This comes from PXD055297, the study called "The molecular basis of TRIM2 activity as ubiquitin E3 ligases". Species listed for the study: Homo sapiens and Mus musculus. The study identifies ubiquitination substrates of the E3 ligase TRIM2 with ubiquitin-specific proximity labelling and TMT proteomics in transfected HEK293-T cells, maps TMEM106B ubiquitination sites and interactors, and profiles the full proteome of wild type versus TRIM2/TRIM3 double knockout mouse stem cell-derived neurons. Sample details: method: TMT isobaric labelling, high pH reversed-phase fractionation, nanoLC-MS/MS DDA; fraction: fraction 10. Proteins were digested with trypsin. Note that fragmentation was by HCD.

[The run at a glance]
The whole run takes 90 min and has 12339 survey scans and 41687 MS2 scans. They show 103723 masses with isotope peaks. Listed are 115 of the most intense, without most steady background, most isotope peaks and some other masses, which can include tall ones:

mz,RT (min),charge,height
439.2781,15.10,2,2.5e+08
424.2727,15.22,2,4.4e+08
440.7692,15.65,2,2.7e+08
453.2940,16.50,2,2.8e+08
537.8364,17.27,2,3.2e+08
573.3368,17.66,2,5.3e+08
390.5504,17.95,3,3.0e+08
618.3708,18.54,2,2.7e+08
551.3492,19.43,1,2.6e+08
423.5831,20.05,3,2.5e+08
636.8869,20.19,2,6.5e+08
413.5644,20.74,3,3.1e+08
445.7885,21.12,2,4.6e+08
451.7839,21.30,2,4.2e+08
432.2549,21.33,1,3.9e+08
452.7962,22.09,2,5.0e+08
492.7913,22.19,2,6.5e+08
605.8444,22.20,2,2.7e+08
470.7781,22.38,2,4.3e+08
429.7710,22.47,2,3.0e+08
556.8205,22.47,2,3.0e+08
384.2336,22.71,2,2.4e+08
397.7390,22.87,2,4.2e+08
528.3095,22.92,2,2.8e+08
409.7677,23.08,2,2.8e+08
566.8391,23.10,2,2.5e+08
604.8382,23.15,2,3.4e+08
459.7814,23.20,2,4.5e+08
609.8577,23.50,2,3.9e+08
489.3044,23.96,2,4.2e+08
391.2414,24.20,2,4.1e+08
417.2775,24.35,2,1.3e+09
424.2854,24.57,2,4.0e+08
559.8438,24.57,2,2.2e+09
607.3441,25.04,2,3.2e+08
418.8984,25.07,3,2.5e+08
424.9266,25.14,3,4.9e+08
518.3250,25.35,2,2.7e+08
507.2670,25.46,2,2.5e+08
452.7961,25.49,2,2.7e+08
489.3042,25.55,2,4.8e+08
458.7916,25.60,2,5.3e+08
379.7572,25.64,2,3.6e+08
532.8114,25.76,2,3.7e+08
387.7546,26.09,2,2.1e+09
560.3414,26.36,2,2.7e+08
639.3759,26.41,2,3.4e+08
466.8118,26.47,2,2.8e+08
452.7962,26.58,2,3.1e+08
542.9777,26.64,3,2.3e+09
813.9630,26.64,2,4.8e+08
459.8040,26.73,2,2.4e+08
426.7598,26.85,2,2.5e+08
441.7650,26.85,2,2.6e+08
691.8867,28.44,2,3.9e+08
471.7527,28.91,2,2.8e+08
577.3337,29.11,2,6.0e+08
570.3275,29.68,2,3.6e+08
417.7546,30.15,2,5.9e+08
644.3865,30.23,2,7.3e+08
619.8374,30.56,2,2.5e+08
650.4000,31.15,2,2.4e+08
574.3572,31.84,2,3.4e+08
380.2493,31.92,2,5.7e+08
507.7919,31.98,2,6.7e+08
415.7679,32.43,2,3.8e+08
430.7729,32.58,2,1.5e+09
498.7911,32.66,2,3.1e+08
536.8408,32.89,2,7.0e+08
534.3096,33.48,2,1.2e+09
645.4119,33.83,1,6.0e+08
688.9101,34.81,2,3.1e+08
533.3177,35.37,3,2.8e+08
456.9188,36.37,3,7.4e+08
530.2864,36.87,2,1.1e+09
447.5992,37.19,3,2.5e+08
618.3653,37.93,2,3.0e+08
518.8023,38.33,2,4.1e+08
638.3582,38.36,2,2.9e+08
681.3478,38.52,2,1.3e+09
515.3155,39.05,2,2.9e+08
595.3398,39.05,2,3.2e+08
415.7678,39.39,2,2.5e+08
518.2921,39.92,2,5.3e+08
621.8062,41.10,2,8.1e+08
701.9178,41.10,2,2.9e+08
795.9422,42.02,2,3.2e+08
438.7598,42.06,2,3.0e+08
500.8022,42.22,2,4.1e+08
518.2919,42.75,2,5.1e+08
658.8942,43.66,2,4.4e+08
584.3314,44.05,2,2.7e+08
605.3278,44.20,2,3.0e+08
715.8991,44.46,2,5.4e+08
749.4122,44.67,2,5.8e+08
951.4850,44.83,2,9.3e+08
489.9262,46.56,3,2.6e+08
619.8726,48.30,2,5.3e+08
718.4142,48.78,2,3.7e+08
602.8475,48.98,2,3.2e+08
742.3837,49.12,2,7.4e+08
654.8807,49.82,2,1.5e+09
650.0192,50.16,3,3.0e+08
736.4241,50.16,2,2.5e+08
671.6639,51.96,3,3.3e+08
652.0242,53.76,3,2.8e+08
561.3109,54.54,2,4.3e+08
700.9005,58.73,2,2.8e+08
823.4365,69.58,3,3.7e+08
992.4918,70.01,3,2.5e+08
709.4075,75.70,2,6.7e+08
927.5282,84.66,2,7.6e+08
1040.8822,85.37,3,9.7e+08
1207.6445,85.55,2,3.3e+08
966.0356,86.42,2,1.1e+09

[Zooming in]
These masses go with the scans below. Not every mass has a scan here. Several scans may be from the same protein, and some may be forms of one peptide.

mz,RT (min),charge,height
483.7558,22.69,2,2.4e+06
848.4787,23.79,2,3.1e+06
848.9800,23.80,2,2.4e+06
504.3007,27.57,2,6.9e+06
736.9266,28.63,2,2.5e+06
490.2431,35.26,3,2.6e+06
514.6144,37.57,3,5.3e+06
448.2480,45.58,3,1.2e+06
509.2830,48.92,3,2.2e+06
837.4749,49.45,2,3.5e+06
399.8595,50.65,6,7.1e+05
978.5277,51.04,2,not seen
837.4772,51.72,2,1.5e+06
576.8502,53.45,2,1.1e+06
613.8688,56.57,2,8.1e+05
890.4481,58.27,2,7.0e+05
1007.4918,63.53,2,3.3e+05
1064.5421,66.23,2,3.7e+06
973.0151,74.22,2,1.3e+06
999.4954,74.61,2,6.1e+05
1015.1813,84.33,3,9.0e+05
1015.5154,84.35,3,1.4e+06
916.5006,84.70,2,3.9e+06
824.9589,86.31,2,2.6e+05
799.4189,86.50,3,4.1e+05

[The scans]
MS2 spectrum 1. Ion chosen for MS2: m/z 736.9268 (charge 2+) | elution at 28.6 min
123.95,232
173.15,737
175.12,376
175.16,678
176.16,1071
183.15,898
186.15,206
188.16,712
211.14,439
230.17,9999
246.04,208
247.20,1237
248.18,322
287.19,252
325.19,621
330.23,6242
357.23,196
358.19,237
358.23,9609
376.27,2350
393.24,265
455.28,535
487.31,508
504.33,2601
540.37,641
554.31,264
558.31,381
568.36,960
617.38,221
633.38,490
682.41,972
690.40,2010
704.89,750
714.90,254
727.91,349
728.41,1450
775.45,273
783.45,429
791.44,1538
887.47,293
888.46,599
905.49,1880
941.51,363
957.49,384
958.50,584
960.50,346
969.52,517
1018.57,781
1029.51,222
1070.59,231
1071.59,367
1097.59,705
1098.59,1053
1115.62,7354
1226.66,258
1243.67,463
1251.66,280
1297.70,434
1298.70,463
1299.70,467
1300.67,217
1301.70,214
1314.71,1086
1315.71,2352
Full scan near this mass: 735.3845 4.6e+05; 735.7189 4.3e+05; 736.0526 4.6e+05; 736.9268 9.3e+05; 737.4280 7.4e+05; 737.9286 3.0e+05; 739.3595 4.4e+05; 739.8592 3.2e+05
Peptide call: (tmt)-QPLNTGEQK(tmt) (99%)
From: Ubiquitin carboxyl-terminal hydrolase 34 (Usp34, Q6ZQ93)
Labelled peaks:
y1+ 376.27
y2+ 504.33
y3+ 633.38
y4+ 690.40
y5+ 791.44
y6+ 905.49
y7+ 1018.57
y8+ 1115.62
y8++ 558.31
b1+ 358.23
b2+ 455.28
b3+ 568.36
b4+ 682.41
b5+ 783.45
b7+ 969.52
y2-NH3+ 487.31
y6-H2O+ 887.47
y6-NH3+ 888.46
y8-NH3+ 1098.59
a1+ 330.23
a3+ 540.37
precursor-NH3++ 728.41
PL-CO internal 183.15
PL internal 211.14
PLN internal 325.19
cleaved tag 230.17

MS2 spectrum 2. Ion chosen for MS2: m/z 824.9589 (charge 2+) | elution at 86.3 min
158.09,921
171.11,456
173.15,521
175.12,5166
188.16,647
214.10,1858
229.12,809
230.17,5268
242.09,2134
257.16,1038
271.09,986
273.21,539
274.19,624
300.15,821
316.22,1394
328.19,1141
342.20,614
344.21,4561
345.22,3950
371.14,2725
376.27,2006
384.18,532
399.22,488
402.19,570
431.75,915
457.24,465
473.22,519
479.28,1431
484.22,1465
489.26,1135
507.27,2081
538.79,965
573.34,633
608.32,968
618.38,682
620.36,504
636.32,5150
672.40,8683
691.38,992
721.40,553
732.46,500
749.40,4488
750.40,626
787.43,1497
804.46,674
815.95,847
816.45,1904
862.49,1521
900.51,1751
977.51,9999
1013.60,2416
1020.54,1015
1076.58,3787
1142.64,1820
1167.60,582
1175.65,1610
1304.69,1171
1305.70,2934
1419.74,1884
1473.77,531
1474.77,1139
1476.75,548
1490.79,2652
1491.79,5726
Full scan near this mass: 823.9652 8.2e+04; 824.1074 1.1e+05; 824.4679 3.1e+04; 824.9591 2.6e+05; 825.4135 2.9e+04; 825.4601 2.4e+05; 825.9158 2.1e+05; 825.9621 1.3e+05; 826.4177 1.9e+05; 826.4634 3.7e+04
Peptide call: (tmt)-NYELLDVVEAVR (99%)
From: E3 ubiquitin-protein ligase RNF31 (Rnf31, Q924T7)
Labelled peaks:
y1+ 175.12
y2+ 274.19
y3+ 345.22
y5+ 573.34
y6+ 672.40
y7+ 787.43
y8+ 900.51
y9+ 1013.60
y10+ 1142.64
y11+ 1305.70
b1+ 344.21
b2+ 507.27
b3+ 636.32
b4+ 749.40
b5+ 862.49
b6+ 977.51
b7+ 1076.58
b8+ 1175.65
b9+ 1304.69
y1-NH3+ 158.09
y2-NH3+ 257.16
y3-NH3+ 328.19
y4-NH3+ 457.24
b2-H2O+ 489.26
a1+ 316.22
a2+ 479.28
a3+ 608.32
a4+ 721.40
precursor-H2O++ 815.95
precursor-NH3++ 816.45
AV internal 171.11
LD internal 229.12
VEA internal 300.15
LLD internal 342.20
VVEA internal 399.22
cleaved tag 230.17

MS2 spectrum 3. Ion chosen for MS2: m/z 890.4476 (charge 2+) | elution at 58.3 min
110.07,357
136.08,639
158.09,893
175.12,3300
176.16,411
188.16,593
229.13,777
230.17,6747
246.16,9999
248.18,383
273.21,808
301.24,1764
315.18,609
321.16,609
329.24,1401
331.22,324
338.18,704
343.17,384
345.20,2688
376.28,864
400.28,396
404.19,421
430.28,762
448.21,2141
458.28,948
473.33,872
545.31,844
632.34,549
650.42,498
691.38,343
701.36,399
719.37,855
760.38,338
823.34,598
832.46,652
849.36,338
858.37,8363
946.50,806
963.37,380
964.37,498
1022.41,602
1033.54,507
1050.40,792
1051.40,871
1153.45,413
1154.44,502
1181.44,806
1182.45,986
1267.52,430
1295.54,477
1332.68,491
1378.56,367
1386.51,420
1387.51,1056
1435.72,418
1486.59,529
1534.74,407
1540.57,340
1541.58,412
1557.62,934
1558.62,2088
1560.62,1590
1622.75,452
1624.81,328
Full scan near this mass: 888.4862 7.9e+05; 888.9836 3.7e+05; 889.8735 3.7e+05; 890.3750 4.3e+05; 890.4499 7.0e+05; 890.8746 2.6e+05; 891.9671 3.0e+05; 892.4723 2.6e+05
Peptide call: (tmt)-DISSSLNSLADSN(deam)AR (99%)
From: Metastasis-associated protein MTA2 (Mta2, Q9R190)
Labelled peaks:
y1+ 175.12
y2+ 246.16
y4+ 448.21
b1+ 345.20
b2+ 458.28
b3+ 545.31
b4+ 632.34
b5+ 719.37
b6+ 832.46
b7+ 946.50
b8+ 1033.54
b11+ 1332.68
b13+ 1534.74
y1-NH3+ 158.09
y2-NH3+ 229.13
y3-H2O+ 343.17
b5-H2O+ 701.36
a2+ 430.28
a5+ 691.38
cleaved tag 230.17

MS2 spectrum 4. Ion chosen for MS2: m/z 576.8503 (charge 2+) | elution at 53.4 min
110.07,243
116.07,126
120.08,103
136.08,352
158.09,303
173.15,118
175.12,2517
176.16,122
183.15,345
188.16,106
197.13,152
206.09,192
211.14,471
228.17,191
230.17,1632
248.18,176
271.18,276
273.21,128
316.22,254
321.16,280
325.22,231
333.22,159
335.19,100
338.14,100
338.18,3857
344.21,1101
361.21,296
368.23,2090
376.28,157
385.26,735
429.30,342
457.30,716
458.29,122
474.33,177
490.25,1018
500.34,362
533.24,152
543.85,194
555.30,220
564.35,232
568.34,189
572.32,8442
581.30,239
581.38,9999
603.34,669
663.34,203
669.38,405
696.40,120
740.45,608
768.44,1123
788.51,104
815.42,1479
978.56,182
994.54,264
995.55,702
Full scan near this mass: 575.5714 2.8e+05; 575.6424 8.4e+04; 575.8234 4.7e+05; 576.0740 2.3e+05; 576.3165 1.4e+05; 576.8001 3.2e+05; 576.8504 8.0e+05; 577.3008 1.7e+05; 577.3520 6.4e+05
Peptide call: (tmt)-NLDPVPLR (99%)
From: Ubiquitin carboxyl-terminal hydrolase 34 (Usp34, Q6ZQ93)
Labelled peaks:
y1+ 175.12
y3+ 385.26
y5+ 581.38
y6+ 696.40
b1+ 344.21
b2+ 457.30
b3+ 572.32
b4+ 669.38
b5+ 768.44
y1-NH3+ 158.09
y2-NH3+ 271.18
y3-NH3+ 368.23
y5-NH3+ 564.35
b3-NH3+ 555.30
a1+ 316.22
a2+ 429.30
a5+ 740.45
precursor-NH3++ 568.34
PL-CO internal 183.15
PV internal 197.13
PL internal 211.14
cleaved tag 230.17

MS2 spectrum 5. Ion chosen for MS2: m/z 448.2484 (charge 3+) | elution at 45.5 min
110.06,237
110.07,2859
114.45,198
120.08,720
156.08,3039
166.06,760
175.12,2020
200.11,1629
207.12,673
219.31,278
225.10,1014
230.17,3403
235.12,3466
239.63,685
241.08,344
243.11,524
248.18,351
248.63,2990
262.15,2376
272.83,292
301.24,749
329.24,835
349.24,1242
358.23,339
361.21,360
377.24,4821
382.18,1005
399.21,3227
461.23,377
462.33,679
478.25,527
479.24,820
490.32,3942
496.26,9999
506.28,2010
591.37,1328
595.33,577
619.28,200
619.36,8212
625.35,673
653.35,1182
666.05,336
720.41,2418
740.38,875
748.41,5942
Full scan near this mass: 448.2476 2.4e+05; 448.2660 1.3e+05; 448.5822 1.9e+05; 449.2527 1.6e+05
Peptide call: (tmt)-FLEEVPHSR (99%)
From: Ribitol-5-phosphate transferase FKTN (Fktn, Q8R507)
Labelled peaks:
y1+ 175.12
y2+ 262.15
y3+ 399.21
y3++ 200.11
y4+ 496.26
y4++ 248.63
y5+ 595.33
b1+ 377.24
b2+ 490.32
b3+ 619.36
b4+ 748.41
y3-NH3+ 382.18
y4-H2O+ 478.25
y4-NH3+ 479.24
y4-H2O++ 239.63
a1+ 349.24
a2+ 462.33
a3+ 591.37
a4+ 720.41
PH-CO internal 207.12
HS internal 225.10
PH internal 235.12
Imm-H 110.07
Imm-F 120.08
cleaved tag 230.17

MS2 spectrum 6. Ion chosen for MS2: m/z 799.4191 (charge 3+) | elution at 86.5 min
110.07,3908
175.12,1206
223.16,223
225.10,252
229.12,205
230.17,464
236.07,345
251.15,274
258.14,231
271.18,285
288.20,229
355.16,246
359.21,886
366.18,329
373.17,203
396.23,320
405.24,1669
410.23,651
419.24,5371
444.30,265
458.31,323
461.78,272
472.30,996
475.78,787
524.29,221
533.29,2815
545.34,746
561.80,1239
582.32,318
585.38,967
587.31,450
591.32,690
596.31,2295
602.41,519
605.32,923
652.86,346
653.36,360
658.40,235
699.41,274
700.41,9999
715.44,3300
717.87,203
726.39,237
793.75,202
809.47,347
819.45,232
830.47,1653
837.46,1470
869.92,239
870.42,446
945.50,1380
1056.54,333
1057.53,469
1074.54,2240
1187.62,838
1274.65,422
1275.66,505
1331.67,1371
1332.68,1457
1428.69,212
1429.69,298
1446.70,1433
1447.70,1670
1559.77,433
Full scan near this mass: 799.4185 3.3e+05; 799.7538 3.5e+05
Peptide call: (tmt)-EILDHLDGSIEDDGLSGLLR (99%)
From: Ubiquitin carboxyl-terminal hydrolase 34 (Usp34, Q6ZQ93)
Labelled peaks:
y1+ 175.12
y2+ 288.20
y4+ 458.31
y5+ 545.34
y7+ 715.44
y8+ 830.47
y9+ 945.50
y10+ 1074.54
y11+ 1187.62
y12+ 1274.65
y13+ 1331.67
y14+ 1446.70
b1+ 359.21
b2+ 472.30
b3+ 585.38
b4+ 700.41
b5+ 837.46
b5++ 419.24
b6++ 475.78
b7++ 533.29
b8++ 561.80
b9++ 605.32
b11++ 726.39
b14++ 869.92
y2-NH3+ 271.18
y14-H2O+ 1428.69
y14-NH3+ 1429.69
b5-H2O+ 819.45
b5-H2O++ 410.23
b7-H2O++ 524.29
b9-H2O++ 596.31
b10-H2O++ 652.86
a2+ 444.30
a5+ 809.47
precursor-NH3+++ 793.75
HL-CO internal 223.16
LD internal 229.12
HL internal 251.15
GSI internal 258.14
LDH internal 366.18
LDGS internal 373.17
Imm-H 110.07
cleaved tag 230.17
b10-H2O++ iso1 653.36
b14++ iso1 870.42
y12+ iso1 1275.66
y13+ iso1 1332.68
y14+ iso1 1447.70

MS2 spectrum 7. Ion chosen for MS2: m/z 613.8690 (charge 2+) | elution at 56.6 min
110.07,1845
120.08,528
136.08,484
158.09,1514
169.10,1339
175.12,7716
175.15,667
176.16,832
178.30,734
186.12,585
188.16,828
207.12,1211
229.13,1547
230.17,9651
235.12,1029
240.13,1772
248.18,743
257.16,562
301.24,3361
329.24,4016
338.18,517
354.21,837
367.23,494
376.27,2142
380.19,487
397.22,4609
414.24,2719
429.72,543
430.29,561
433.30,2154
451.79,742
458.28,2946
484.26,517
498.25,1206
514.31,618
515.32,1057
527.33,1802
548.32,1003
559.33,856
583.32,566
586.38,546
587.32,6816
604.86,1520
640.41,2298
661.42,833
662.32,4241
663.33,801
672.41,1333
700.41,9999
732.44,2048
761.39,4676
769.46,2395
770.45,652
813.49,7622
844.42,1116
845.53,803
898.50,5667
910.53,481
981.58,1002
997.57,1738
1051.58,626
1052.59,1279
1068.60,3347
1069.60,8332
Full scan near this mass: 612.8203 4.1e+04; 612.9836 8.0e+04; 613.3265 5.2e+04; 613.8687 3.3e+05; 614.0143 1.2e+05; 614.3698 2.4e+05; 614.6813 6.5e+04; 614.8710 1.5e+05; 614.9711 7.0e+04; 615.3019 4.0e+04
Peptide call: (tmt)-VEEIIPAAR (99%)
From: Ubiquitin carboxyl-terminal hydrolase 24 (Usp24, B1AY13)
Labelled peaks:
y1+ 175.12
y4+ 414.24
y5+ 527.33
y6+ 640.41
y7+ 769.46
y8+ 898.50
b1+ 329.24
b2+ 458.28
b3+ 587.32
b4+ 700.41
b5+ 813.49
b7+ 981.58
y1-NH3+ 158.09
y2-NH3+ 229.13
y4-NH3+ 397.22
a1+ 301.24
a2+ 430.29
a3+ 559.33
a4+ 672.41
precursor-H2O++ 604.86
PA internal 169.10
PAA internal 240.13
cleaved tag 230.17

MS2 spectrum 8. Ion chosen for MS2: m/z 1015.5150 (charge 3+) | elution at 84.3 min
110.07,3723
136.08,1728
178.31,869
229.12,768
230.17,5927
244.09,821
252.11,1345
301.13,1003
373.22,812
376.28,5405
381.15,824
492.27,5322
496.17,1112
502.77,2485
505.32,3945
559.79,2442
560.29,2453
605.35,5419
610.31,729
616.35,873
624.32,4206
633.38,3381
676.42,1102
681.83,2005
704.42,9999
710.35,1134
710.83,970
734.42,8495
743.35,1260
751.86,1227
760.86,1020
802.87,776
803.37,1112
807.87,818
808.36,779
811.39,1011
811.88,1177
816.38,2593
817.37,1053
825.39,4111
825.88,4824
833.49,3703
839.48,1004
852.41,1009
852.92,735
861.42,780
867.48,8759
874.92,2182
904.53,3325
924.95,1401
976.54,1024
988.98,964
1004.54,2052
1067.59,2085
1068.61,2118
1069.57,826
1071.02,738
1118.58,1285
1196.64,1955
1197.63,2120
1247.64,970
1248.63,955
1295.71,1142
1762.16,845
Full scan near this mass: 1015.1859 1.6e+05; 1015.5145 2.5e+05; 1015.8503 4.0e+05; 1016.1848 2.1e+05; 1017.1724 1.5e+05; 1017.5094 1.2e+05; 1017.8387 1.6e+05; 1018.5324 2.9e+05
Peptide call: (tmt)-FDLVYHNEN(deam)GTEVVEYAVTQEK(tmt) via the M+1 peak (90%)
From: Coilin (Coil, Q5SU73)
Labelled peaks:
y1+ 376.28
y2+ 505.32
y3+ 633.38
y4+ 734.42
y5+ 833.49
y6+ 904.53
y7+ 1067.59
y8+ 1196.64
y9+ 1295.71
b2+ 492.27
b3+ 605.35
b4+ 704.42
b5+ 867.48
b6+ 1004.54
b6++ 502.77
b7+ 1118.58
b7++ 559.79
b8++ 624.32
b9++ 681.83
b11++ 760.86
b12++ 825.39
b13++ 874.92
b15++ 988.98
y3-NH3+ 616.35
b11-H2O++ 751.86
b12-H2O++ 816.38
a4+ 676.42
a5+ 839.48
DL internal 229.12
NE internal 244.09
HN internal 252.11
YH internal 301.13
HNE internal 381.15
HNEN(deam) internal 496.17
Imm-H 110.07
Imm-Y 136.08
cleaved tag 230.17
b7++ iso1 560.29
b12++ iso1 825.88
y8+ iso1 1197.63

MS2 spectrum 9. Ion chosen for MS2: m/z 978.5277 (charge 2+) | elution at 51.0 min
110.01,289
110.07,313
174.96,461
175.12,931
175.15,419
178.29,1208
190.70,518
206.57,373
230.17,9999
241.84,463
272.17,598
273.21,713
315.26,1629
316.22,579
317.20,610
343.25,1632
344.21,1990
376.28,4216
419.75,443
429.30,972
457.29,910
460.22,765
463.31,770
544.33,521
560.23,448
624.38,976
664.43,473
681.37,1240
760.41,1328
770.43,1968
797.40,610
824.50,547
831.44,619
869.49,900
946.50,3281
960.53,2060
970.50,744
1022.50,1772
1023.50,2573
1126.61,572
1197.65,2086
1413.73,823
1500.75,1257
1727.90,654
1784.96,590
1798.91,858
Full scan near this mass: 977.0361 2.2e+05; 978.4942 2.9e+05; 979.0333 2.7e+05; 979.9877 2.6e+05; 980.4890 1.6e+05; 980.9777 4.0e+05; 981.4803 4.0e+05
Peptide call: unassigned
A peptide near this m/z would explain some peaks: (tmt)-NLSTDASTNTVPVVGPR, 2+, precursor 979.03. Ions: y1+ 175.12, y2+ 272.17, b2+ 457.29, b3+ 544.33, y6+ 624.38, b5+ 760.41, y8+ 824.50, b6+ 831.44, y12+ 1197.65, y14+ 1413.73

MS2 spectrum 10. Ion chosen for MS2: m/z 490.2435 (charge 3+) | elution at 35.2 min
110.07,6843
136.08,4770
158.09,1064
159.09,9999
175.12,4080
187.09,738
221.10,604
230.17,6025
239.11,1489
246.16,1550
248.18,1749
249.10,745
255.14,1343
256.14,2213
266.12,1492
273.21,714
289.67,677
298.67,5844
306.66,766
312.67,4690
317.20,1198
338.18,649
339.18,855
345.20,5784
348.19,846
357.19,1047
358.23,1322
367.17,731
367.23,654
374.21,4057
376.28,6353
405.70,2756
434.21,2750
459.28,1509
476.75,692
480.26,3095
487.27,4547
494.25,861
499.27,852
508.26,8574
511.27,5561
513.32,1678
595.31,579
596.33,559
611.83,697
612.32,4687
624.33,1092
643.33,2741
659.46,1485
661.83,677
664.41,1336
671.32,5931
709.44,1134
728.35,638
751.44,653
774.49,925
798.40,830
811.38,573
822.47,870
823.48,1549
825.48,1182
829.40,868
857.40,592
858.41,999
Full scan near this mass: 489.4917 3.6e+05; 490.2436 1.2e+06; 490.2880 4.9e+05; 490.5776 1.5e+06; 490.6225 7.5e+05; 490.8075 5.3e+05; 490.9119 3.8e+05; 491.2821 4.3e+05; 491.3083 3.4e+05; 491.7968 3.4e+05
Peptide call: (tmt)-DYYWTHQAR (99%)
From: Histone-lysine N-methyltransferase NSD2 (Nsd2, Q8BVE8)
Labelled peaks:
y1+ 175.12
y2+ 246.16
y3+ 374.21
y4+ 511.27
y4++ 256.14
y5+ 612.32
y5++ 306.66
y6+ 798.40
b1+ 345.20
b2+ 508.26
b3+ 671.32
b4+ 857.40
y1-NH3+ 158.09
y3-NH3+ 357.19
y4-NH3+ 494.25
a1+ 317.20
a2+ 480.26
a3+ 643.33
TH-H2O internal 221.10
TH internal 239.11
HQ internal 266.12
THQ internal 367.17
Imm-H 110.07
Imm-Y 136.08
Imm-W 159.09
cleaved tag 230.17

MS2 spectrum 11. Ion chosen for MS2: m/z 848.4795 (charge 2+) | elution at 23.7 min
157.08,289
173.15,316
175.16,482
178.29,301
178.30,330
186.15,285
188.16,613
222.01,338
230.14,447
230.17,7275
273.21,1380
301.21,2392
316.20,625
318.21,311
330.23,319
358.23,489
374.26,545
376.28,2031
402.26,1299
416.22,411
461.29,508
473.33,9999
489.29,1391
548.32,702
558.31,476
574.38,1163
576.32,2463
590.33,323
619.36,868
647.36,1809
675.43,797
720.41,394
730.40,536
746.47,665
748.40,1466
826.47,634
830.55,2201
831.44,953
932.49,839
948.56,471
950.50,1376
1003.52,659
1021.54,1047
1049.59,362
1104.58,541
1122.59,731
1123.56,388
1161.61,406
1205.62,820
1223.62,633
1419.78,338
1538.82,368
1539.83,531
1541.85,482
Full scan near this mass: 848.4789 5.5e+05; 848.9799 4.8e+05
Peptide call: (tmt)-ATSSATTTATTPK(tmt) (99%)
From: Uncharacterized protein C19orf47 homolog (2310022A10Rik, G5E8E3)
Labelled peaks:
y1+ 376.28
y2+ 473.33
y3+ 574.38
y4+ 675.43
y5+ 746.47
y7+ 948.56
b1+ 301.21
b2+ 402.26
b3+ 489.29
b4+ 576.32
b5+ 647.36
b6+ 748.40
b8+ 950.50
b9+ 1021.54
b10+ 1122.59
b11+ 1223.62
b4-H2O+ 558.31
b6-H2O+ 730.40
b7-H2O+ 831.44
b8-H2O+ 932.49
b9-H2O+ 1003.52
b10-H2O+ 1104.58
b11-H2O+ 1205.62
a1+ 273.21
a2+ 374.26
a3+ 461.29
a4+ 548.32
a5+ 619.36
a6+ 720.41
cleaved tag 230.17

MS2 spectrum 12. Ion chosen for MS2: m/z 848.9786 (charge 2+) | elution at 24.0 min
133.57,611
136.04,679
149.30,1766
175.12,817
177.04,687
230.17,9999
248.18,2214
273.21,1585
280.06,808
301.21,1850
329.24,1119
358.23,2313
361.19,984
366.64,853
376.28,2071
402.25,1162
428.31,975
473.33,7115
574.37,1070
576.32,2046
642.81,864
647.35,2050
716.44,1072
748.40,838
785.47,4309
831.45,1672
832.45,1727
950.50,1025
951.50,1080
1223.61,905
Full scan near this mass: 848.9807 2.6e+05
Peptide call: (tmt)-ATSSATTTATTPK(tmt) via the M+1 peak (99%)
From: Uncharacterized protein C19orf47 homolog (2310022A10Rik, G5E8E3)
Labelled peaks:
y1+ 376.28
y2+ 473.33
y3+ 574.37
b1+ 301.21
b2+ 402.25
b4+ 576.32
b5+ 647.35
b6+ 748.40
b8+ 950.50
b11+ 1223.61
b7-H2O+ 831.45
a1+ 273.21
cleaved tag 230.17
b7-H2O+ iso1 832.45
b8+ iso1 951.50

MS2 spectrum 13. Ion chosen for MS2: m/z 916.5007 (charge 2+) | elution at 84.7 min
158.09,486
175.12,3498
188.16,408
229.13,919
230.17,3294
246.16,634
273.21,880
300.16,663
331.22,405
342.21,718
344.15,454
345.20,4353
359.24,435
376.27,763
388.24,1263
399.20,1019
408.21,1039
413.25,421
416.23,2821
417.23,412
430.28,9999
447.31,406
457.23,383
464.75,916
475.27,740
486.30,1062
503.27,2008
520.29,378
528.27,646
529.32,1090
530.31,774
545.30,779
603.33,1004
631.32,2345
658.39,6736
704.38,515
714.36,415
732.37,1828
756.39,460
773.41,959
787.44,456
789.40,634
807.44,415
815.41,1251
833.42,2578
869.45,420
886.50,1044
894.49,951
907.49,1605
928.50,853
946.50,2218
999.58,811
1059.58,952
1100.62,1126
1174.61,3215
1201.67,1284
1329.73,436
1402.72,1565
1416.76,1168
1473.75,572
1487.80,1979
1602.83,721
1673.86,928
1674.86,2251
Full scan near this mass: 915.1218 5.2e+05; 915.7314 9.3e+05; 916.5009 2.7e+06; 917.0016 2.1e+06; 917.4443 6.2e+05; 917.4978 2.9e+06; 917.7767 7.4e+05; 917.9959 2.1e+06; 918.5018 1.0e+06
Peptide call: (tmt)-DASQTTLLDLDALAR (99%)
From: Ubiquitin carboxyl-terminal hydrolase 34 (Usp34, Q6ZQ93)
Labelled peaks:
y1+ 175.12
y2+ 246.16
y3+ 359.24
y4+ 430.28
y5+ 545.30
y6+ 658.39
y7+ 773.41
y8+ 886.50
y9+ 999.58
y10+ 1100.62
y11+ 1201.67
y12+ 1329.73
y13+ 1416.76
y14+ 1487.80
b1+ 345.20
b2+ 416.23
b3+ 503.27
b4+ 631.32
b5+ 732.37
b6+ 833.42
b7+ 946.50
b8+ 1059.58
b9+ 1174.61
b11+ 1402.72
b12+ 1473.75
y1-NH3+ 158.09
y2-NH3+ 229.13
y3-NH3+ 342.21
y4-NH3+ 413.25
y5-NH3+ 528.27
y7-NH3+ 756.39
b5-H2O+ 714.36
b6-H2O+ 815.41
b7-H2O+ 928.50
a2+ 388.24
a3+ 475.27
a4+ 603.33
a5+ 704.38
precursor-H2O++ 907.49
LDA internal 300.16
DLD internal 344.15
LDLD internal 457.23
cleaved tag 230.17

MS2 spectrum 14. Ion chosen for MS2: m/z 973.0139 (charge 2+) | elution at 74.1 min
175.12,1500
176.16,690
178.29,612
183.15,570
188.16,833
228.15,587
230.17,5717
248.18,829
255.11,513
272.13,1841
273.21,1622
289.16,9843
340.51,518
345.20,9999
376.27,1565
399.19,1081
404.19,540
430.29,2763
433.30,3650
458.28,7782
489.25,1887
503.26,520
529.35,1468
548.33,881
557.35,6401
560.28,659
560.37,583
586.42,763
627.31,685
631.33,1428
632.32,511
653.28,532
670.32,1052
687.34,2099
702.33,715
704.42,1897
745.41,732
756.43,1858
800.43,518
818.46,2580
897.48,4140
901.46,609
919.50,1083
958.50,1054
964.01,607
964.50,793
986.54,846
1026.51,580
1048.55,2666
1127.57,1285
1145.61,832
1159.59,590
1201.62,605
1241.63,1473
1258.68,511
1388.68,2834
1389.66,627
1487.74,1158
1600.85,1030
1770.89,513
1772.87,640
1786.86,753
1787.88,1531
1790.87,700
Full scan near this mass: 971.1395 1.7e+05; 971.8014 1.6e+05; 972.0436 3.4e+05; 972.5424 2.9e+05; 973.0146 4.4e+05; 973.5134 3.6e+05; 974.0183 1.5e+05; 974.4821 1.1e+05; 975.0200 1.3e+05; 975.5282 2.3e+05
Peptide call: (tmt)-DLVFNTEPLPSVDNR (99%)
From: Ubiquitin carboxyl-terminal hydrolase 34 (Usp34, Q6ZQ93)
Labelled peaks:
y1+ 175.12
y2+ 289.16
y3+ 404.19
y4+ 503.26
y6+ 687.34
y7+ 800.43
y8+ 897.48
y9+ 1026.51
y10+ 1127.57
y11+ 1241.63
y12+ 1388.68
y13+ 1487.74
y14+ 1600.85
b1+ 345.20
b2+ 458.28
b3+ 557.35
b4+ 704.42
b5+ 818.46
b6+ 919.50
b7+ 1048.55
b8+ 1145.61
b9+ 1258.68
b14+ 1770.89
y2-NH3+ 272.13
y6-NH3+ 670.32
a2+ 430.29
a3+ 529.35
precursor-H2O++ 964.01
precursor-NH3++ 964.50
PSVD internal 399.19
cleaved tag 230.17

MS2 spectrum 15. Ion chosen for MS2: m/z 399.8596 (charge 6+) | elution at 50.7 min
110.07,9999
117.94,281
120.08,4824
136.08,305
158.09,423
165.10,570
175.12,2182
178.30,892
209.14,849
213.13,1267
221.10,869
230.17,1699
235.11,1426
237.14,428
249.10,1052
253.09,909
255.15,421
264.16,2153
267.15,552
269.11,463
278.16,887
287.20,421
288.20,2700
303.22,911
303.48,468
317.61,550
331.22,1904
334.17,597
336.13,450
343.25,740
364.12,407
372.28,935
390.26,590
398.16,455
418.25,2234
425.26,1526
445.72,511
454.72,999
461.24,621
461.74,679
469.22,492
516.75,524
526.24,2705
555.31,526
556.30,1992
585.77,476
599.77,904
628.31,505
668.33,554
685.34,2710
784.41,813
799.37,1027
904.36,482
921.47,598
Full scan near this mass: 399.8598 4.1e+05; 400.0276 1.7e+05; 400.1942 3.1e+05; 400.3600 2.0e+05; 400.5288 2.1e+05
Peptide call: no confident match

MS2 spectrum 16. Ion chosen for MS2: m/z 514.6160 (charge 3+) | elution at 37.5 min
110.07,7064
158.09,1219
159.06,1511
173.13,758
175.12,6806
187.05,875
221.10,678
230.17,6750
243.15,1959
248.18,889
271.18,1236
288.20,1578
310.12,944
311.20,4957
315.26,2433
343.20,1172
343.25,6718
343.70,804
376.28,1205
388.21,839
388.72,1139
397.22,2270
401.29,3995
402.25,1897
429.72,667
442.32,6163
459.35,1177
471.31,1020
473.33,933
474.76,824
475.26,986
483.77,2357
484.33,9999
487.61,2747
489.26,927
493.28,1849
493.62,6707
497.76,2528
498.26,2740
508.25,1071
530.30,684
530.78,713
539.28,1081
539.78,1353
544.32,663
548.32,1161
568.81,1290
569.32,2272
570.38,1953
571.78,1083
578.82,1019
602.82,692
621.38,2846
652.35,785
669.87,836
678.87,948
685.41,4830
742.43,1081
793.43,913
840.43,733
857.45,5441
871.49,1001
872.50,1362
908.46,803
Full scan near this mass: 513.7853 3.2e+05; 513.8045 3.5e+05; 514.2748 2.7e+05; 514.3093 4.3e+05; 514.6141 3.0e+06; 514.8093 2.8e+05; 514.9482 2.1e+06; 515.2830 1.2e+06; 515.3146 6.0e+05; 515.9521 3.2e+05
Peptide call: (tmt)-IVQDGDHM(ox)IIR (99%)
From: Retinol-binding protein 1 (Rbp1, Q00915)
Labelled peaks:
y1+ 175.12
y2+ 288.20
y3+ 401.29
y4+ 548.32
b1+ 343.25
b2+ 442.32
b3+ 570.38
b4+ 685.41
b5+ 742.43
b6+ 857.45
b7++ 497.76
y1-NH3+ 158.09
y2-NH3+ 271.18
y4-CH4SO+ 484.33
y5-CH4SO+ 621.38
y7-CH4SO+ 793.43
y8-CH4SO+ 908.46
b6-NH3+ 840.43
a1+ 315.26
precursor-CH4SO+++ 493.28
GDH internal 310.12
Imm-H 110.07
cleaved tag 230.17
b7++ iso1 498.26

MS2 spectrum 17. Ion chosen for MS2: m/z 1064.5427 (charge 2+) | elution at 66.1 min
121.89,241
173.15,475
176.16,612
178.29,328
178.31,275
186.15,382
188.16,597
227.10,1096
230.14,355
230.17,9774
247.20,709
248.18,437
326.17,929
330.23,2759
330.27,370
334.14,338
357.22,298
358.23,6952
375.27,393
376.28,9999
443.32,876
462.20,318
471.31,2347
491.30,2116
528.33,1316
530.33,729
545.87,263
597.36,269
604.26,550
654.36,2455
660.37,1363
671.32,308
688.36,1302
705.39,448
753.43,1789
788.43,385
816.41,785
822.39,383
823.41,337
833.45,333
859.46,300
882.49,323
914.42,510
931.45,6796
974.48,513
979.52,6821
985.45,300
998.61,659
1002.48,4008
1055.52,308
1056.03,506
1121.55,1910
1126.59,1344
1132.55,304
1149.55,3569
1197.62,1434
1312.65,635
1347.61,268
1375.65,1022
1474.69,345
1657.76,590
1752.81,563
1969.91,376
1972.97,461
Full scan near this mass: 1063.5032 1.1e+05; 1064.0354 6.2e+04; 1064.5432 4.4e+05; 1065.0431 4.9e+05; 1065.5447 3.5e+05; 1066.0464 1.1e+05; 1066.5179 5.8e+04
Peptide call: (tmt)-QLGC(cam)QDAFPEVYDK(tmt) (99%)
From: Delta(24)-sterol reductase (Dhcr24, Q8VCH6)
Labelled peaks:
y1+ 376.28
y2+ 491.30
y3+ 654.36
y4+ 753.43
y5+ 882.49
y6+ 979.52
y7+ 1126.59
y8+ 1197.62
y9+ 1312.65
y12+ 1657.76
b1+ 358.23
b2+ 471.31
b3+ 528.33
b4+ 688.36
b5+ 816.41
b6+ 931.45
b7+ 1002.48
b8+ 1149.55
b10+ 1375.65
b11+ 1474.69
b13+ 1752.81
b6-NH3+ 914.42
b7-NH3+ 985.45
b8-NH3+ 1132.55
a1+ 330.23
a2+ 443.32
a4+ 660.37
a5+ 788.43
a7+ 974.48
a8+ 1121.55
precursor-H2O++ 1055.52
precursor-NH3++ 1056.03
PE internal 227.10
PEV internal 326.17
DAF internal 334.14
QDAF internal 462.20
PEVYD internal 604.26
cleaved tag 230.17

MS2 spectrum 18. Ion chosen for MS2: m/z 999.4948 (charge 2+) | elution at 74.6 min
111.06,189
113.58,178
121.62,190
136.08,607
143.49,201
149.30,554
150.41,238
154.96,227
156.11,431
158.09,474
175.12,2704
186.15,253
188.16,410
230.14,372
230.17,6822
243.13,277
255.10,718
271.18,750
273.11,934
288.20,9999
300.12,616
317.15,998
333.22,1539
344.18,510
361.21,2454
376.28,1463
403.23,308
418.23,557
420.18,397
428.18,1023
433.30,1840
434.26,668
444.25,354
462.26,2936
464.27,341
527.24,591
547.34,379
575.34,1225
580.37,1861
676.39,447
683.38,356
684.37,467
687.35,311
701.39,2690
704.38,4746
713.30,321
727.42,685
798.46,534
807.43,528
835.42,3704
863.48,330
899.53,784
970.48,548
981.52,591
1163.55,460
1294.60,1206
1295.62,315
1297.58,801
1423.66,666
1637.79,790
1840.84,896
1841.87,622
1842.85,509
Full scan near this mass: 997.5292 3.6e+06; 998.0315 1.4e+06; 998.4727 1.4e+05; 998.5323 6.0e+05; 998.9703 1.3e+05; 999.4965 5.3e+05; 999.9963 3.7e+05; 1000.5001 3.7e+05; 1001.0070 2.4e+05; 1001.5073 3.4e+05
Peptide call: (tmt)-MTIEMYPSDQVADLR (99%)
From: Ubiquitin carboxyl-terminal hydrolase 34 (Usp34, Q6ZQ93)
Labelled peaks:
y1+ 175.12
y2+ 288.20
y3+ 403.23
y6+ 701.39
y11+ 1294.60
y12+ 1423.66
y14+ 1637.79
b1+ 361.21
b2+ 462.26
b3+ 575.34
b4+ 704.38
b5+ 835.42
y1-NH3+ 158.09
y2-NH3+ 271.18
y6-H2O+ 683.38
y6-NH3+ 684.37
a1+ 333.22
a2+ 434.26
a3+ 547.34
a4+ 676.39
a5+ 807.43
IE internal 243.13
PSD internal 300.12
TIE internal 344.18
PSDQ internal 428.18
PSDQV internal 527.24
Imm-Y 136.08
cleaved tag 230.17

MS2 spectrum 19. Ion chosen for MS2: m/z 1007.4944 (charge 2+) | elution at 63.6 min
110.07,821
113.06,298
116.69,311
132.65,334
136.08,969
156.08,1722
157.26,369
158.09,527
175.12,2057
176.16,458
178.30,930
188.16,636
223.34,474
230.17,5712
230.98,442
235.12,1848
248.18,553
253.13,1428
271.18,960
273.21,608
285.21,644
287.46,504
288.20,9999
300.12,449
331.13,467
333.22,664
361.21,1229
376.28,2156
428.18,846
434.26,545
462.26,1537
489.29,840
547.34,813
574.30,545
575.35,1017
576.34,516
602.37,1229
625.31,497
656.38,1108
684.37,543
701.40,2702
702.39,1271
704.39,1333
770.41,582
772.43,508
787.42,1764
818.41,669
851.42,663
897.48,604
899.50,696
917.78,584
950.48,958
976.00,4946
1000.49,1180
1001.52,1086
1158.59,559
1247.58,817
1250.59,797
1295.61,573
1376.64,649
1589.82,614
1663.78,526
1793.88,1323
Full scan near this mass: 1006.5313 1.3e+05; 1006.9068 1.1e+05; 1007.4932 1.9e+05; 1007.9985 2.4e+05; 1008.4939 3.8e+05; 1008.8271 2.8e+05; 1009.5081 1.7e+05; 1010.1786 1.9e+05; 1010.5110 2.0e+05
Compared with scan 18, this peptide measures about 16.00 Da heavier. Recurring here: scan 18's b1+, b2+, b3+, b4+, y1+, y2+ and y6+. Shifted by that mass: scan 18's b5+ to 851.42.
Peptide call: (tmt)-MTIEM(ox)YPSDQVADLR (99%)
From: Ubiquitin carboxyl-terminal hydrolase 34 (Usp34, Q6ZQ93)
Labelled peaks:
y1+ 175.12
y2+ 288.20
y6+ 701.40
y9+ 1000.49
b1+ 361.21
b2+ 462.26
b3+ 575.35
b4+ 704.39
b5+ 851.42
y1-NH3+ 158.09
y2-NH3+ 271.18
y6-NH3+ 684.37
b5-CH4SO+ 787.42
b6-CH4SO+ 950.48
b9-H2O+ 1295.61
a1+ 333.22
a2+ 434.26
a3+ 547.34
PSD internal 300.12
PSDQ internal 428.18
Imm-Y 136.08
cleaved tag 230.17

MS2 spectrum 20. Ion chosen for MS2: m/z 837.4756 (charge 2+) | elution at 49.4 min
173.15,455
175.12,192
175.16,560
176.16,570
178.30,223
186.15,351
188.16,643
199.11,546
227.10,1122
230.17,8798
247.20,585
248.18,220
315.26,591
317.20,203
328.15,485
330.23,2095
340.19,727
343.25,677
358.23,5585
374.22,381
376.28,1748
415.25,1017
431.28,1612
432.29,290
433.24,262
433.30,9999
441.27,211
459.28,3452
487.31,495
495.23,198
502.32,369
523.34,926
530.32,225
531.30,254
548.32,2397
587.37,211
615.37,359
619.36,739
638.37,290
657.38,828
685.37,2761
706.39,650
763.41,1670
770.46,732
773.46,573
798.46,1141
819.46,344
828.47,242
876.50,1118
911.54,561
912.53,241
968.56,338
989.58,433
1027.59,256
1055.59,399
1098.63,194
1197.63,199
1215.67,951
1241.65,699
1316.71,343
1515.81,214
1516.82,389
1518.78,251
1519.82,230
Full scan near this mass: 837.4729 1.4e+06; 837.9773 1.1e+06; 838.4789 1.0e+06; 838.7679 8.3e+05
Peptide call: (tmt)-QTPEILGSAN(deam)GK(tmt) (99%)
From: Histone-lysine N-methyltransferase NSD2 (Nsd2, Q8BVE8)
Labelled peaks:
y1+ 376.28
y2+ 433.30
y3+ 548.32
y4+ 619.36
y5+ 706.39
y6+ 763.41
y7+ 876.50
y8+ 989.58
y10+ 1215.67
y11+ 1316.71
b1+ 358.23
b2+ 459.28
b4+ 685.37
b5+ 798.46
b6+ 911.54
b7+ 968.56
b8+ 1055.59
b10+ 1241.65
y3-H2O+ 530.32
y3-NH3+ 531.30
b2-H2O+ 441.27
a1+ 330.23
a2+ 431.28
a4+ 657.38
a5+ 770.46
a8+ 1027.59
precursor-H2O++ 828.47
TP internal 199.11
PE internal 227.10
TPE internal 328.15
PEI internal 340.19
cleaved tag 230.17

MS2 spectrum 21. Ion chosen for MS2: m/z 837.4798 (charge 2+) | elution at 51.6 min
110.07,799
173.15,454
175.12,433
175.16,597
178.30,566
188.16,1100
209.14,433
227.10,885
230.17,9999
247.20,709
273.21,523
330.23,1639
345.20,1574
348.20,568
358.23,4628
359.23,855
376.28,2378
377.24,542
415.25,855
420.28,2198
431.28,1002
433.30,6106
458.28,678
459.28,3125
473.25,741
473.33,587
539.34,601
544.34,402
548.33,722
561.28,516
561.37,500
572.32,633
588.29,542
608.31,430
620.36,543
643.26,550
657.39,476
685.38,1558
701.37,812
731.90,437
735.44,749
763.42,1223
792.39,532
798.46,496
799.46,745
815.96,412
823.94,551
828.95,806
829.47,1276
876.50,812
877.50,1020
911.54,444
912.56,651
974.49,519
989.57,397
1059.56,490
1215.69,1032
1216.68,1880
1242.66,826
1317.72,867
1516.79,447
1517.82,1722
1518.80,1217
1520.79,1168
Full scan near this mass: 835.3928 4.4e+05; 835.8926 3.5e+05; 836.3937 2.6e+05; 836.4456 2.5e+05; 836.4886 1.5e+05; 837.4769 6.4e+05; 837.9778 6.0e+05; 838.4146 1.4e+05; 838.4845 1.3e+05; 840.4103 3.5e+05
Same precursor as scan 20, but 2 min later. Shared peaks include that scan's b6+, y1+, y2+, y3+, y6+, y7+, y8+ and y10+.
Peptide call: (tmt)-QTPEILGSAN(deam)GK(tmt) (99%)
From: Histone-lysine N-methyltransferase NSD2 (Nsd2, Q8BVE8)
Labelled peaks:
y1+ 376.28
y2+ 433.30
y3+ 548.33
y6+ 763.42
y7+ 876.50
y8+ 989.57
y10+ 1215.69
b1+ 358.23
b2+ 459.28
b4+ 685.38
b5+ 798.46
b6+ 911.54
a1+ 330.23
a2+ 431.28
precursor-NH3++ 828.95
cleaved tag 230.17

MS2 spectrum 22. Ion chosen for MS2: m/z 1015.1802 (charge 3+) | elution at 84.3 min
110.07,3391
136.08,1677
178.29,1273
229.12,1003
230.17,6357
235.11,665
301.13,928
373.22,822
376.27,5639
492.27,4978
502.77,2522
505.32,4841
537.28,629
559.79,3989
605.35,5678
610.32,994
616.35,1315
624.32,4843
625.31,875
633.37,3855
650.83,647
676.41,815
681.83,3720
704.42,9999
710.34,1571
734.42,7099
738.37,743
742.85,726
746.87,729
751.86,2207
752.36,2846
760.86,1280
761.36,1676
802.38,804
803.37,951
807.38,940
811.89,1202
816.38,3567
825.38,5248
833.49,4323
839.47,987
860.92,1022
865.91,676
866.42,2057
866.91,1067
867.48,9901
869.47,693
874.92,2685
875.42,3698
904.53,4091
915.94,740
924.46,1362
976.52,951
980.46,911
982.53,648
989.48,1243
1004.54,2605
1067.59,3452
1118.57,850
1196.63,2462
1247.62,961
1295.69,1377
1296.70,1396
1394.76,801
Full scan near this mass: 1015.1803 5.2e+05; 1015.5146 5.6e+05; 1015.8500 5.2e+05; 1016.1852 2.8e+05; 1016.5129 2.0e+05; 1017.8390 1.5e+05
Peptide call: (tmt)-FDLVYHNEN(deam)GTEVVEYAVTQEK(tmt) (99%)
From: Coilin (Coil, Q5SU73)
Labelled peaks:
y1+ 376.27
y2+ 505.32
y3+ 633.37
y4+ 734.42
y5+ 833.49
y6+ 904.53
y7+ 1067.59
y8+ 1196.63
b2+ 492.27
b3+ 605.35
b4+ 704.42
b5+ 867.48
b6+ 1004.54
b6++ 502.77
b7+ 1118.57
b7++ 559.79
b8+ 1247.62
b8++ 624.32
b9++ 681.83
b10++ 710.34
b11++ 760.86
b12++ 825.38
b13++ 874.92
b14++ 924.46
y3-NH3+ 616.35
b11-H2O++ 751.86
b12-H2O++ 816.38
b13-H2O++ 865.91
b14-NH3++ 915.94
b15-NH3++ 980.46
DL internal 229.12
YA internal 235.11
YH internal 301.13
Imm-H 110.07
Imm-Y 136.08
cleaved tag 230.17
b11-H2O++ iso1 752.36
b11++ iso1 761.36
b13++ iso1 875.42

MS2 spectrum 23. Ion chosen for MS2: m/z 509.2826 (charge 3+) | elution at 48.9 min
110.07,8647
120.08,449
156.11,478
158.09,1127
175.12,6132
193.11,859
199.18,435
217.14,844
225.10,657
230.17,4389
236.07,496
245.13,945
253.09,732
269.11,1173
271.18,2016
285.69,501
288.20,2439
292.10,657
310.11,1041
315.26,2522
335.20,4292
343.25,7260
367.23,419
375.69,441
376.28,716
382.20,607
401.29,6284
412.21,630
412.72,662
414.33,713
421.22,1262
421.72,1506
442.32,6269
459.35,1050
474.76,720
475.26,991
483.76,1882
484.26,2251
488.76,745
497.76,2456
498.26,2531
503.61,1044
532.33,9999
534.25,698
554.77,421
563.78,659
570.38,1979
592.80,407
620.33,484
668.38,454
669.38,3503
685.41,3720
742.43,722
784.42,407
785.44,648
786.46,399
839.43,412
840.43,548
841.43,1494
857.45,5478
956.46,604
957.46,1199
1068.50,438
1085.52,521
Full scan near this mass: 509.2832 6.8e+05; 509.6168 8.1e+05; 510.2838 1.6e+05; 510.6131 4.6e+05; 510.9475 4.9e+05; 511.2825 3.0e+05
Against scan 16, this peptide measures about 16.00 Da lighter. Recurring here: that scan's b3+, b4+, b5+, b6+, b7++, y1+, y2+ and y3+. Moved by the same mass: scan 16's y4+ to 532.33.
Peptide call: (tmt)-IVQDGDHMIIR (99%)
From: Retinol-binding protein 1 (Rbp1, Q00915)
Labelled peaks:
y1+ 175.12
y2+ 288.20
y3+ 401.29
y4+ 532.33
y5+ 669.38
y5++ 335.20
y6+ 784.42
y7+ 841.43
y7++ 421.22
y8+ 956.46
b1+ 343.25
b2+ 442.32
b3+ 570.38
b4+ 685.41
b5+ 742.43
b6+ 857.45
b7++ 497.76
y1-NH3+ 158.09
y2-NH3+ 271.18
y7-H2O++ 412.21
y9-NH3++ 534.25
b4-NH3+ 668.38
b6-NH3+ 840.43
b7-H2O++ 488.76
a1+ 315.26
a2+ 414.33
MI-CO internal 217.14
DH-CO internal 225.10
MI internal 245.13
DH internal 253.09
HM internal 269.11
GDH internal 310.11
Imm-H 110.07
cleaved tag 230.17
y7-H2O++ iso1 412.72
b7++ iso1 498.26

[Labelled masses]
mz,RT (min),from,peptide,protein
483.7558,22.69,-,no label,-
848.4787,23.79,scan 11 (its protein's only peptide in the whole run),(tmt)-ATSSATTTATTPK(tmt),Uncharacterized protein C19orf47 homolog (G5E8E3) (rests on one peptide)
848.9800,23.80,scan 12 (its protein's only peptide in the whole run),(tmt)-ATSSATTTATTPK(tmt) via the M+1 peak,Uncharacterized protein C19orf47 homolog (G5E8E3) (rests on one peptide)
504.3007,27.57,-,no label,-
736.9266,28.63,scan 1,(tmt)-QPLNTGEQK(tmt),Usp34
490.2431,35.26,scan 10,(tmt)-DYYWTHQAR,Nsd2
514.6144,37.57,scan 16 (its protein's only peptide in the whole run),(tmt)-IVQDGDHM(ox)IIR,Rbp1 (rests on one peptide)
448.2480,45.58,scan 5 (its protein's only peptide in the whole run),(tmt)-FLEEVPHSR,Fktn (rests on one peptide)
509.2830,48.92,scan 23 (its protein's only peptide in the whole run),(tmt)-IVQDGDHMIIR,Rbp1 (rests on one peptide)
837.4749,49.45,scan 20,(tmt)-QTPEILGSAN(deam)GK(tmt),Nsd2
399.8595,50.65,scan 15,no label,-
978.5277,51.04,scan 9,no label,-
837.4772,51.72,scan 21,(tmt)-QTPEILGSAN(deam)GK(tmt),Nsd2
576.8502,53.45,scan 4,(tmt)-NLDPVPLR,Usp34
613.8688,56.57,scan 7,(tmt)-VEEIIPAAR,Usp24
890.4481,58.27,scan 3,(tmt)-DISSSLNSLADSN(deam)AR,Mta2
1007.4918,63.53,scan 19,(tmt)-MTIEM(ox)YPSDQVADLR,Usp34
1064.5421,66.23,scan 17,(tmt)-QLGC(cam)QDAFPEVYDK(tmt),Dhcr24
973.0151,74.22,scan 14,(tmt)-DLVFNTEPLPSVDNR,Usp34
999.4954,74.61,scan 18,(tmt)-MTIEMYPSDQVADLR,Usp34
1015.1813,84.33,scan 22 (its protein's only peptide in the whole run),(tmt)-FDLVYHNEN(deam)GTEVVEYAVTQEK(tmt),Coil (rests on one peptide)
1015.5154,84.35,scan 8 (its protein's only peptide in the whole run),(tmt)-FDLVYHNEN(deam)GTEVVEYAVTQEK(tmt) via the M+1 peak,Coil (rests on one peptide)
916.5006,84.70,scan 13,(tmt)-DASQTTLLDLDALAR,Usp34
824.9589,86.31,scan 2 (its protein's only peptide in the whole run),(tmt)-NYELLDVVEAVR,Rnf31 (rests on one peptide)
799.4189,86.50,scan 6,(tmt)-EILDHLDGSIEDDGLSGLLR,Usp34

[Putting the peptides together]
- Scans 1, 4, 6, 13, 14, 18 and 19: 6 peptides of Ubiquitin carboxyl-terminal hydrolase 34 (Usp34, Q6ZQ93). These scans cover residues 435-442, 700-714, 1261-1275, 1786-1800, 1810-1829 and 2006-2014 of its 3582 residues.
- Scans 10, 20 and 21: 2 peptides of Histone-lysine N-methyltransferase NSD2 (Nsd2, Q8BVE8). These scans cover residues 23-34 and 927-935 of its 1365 residues.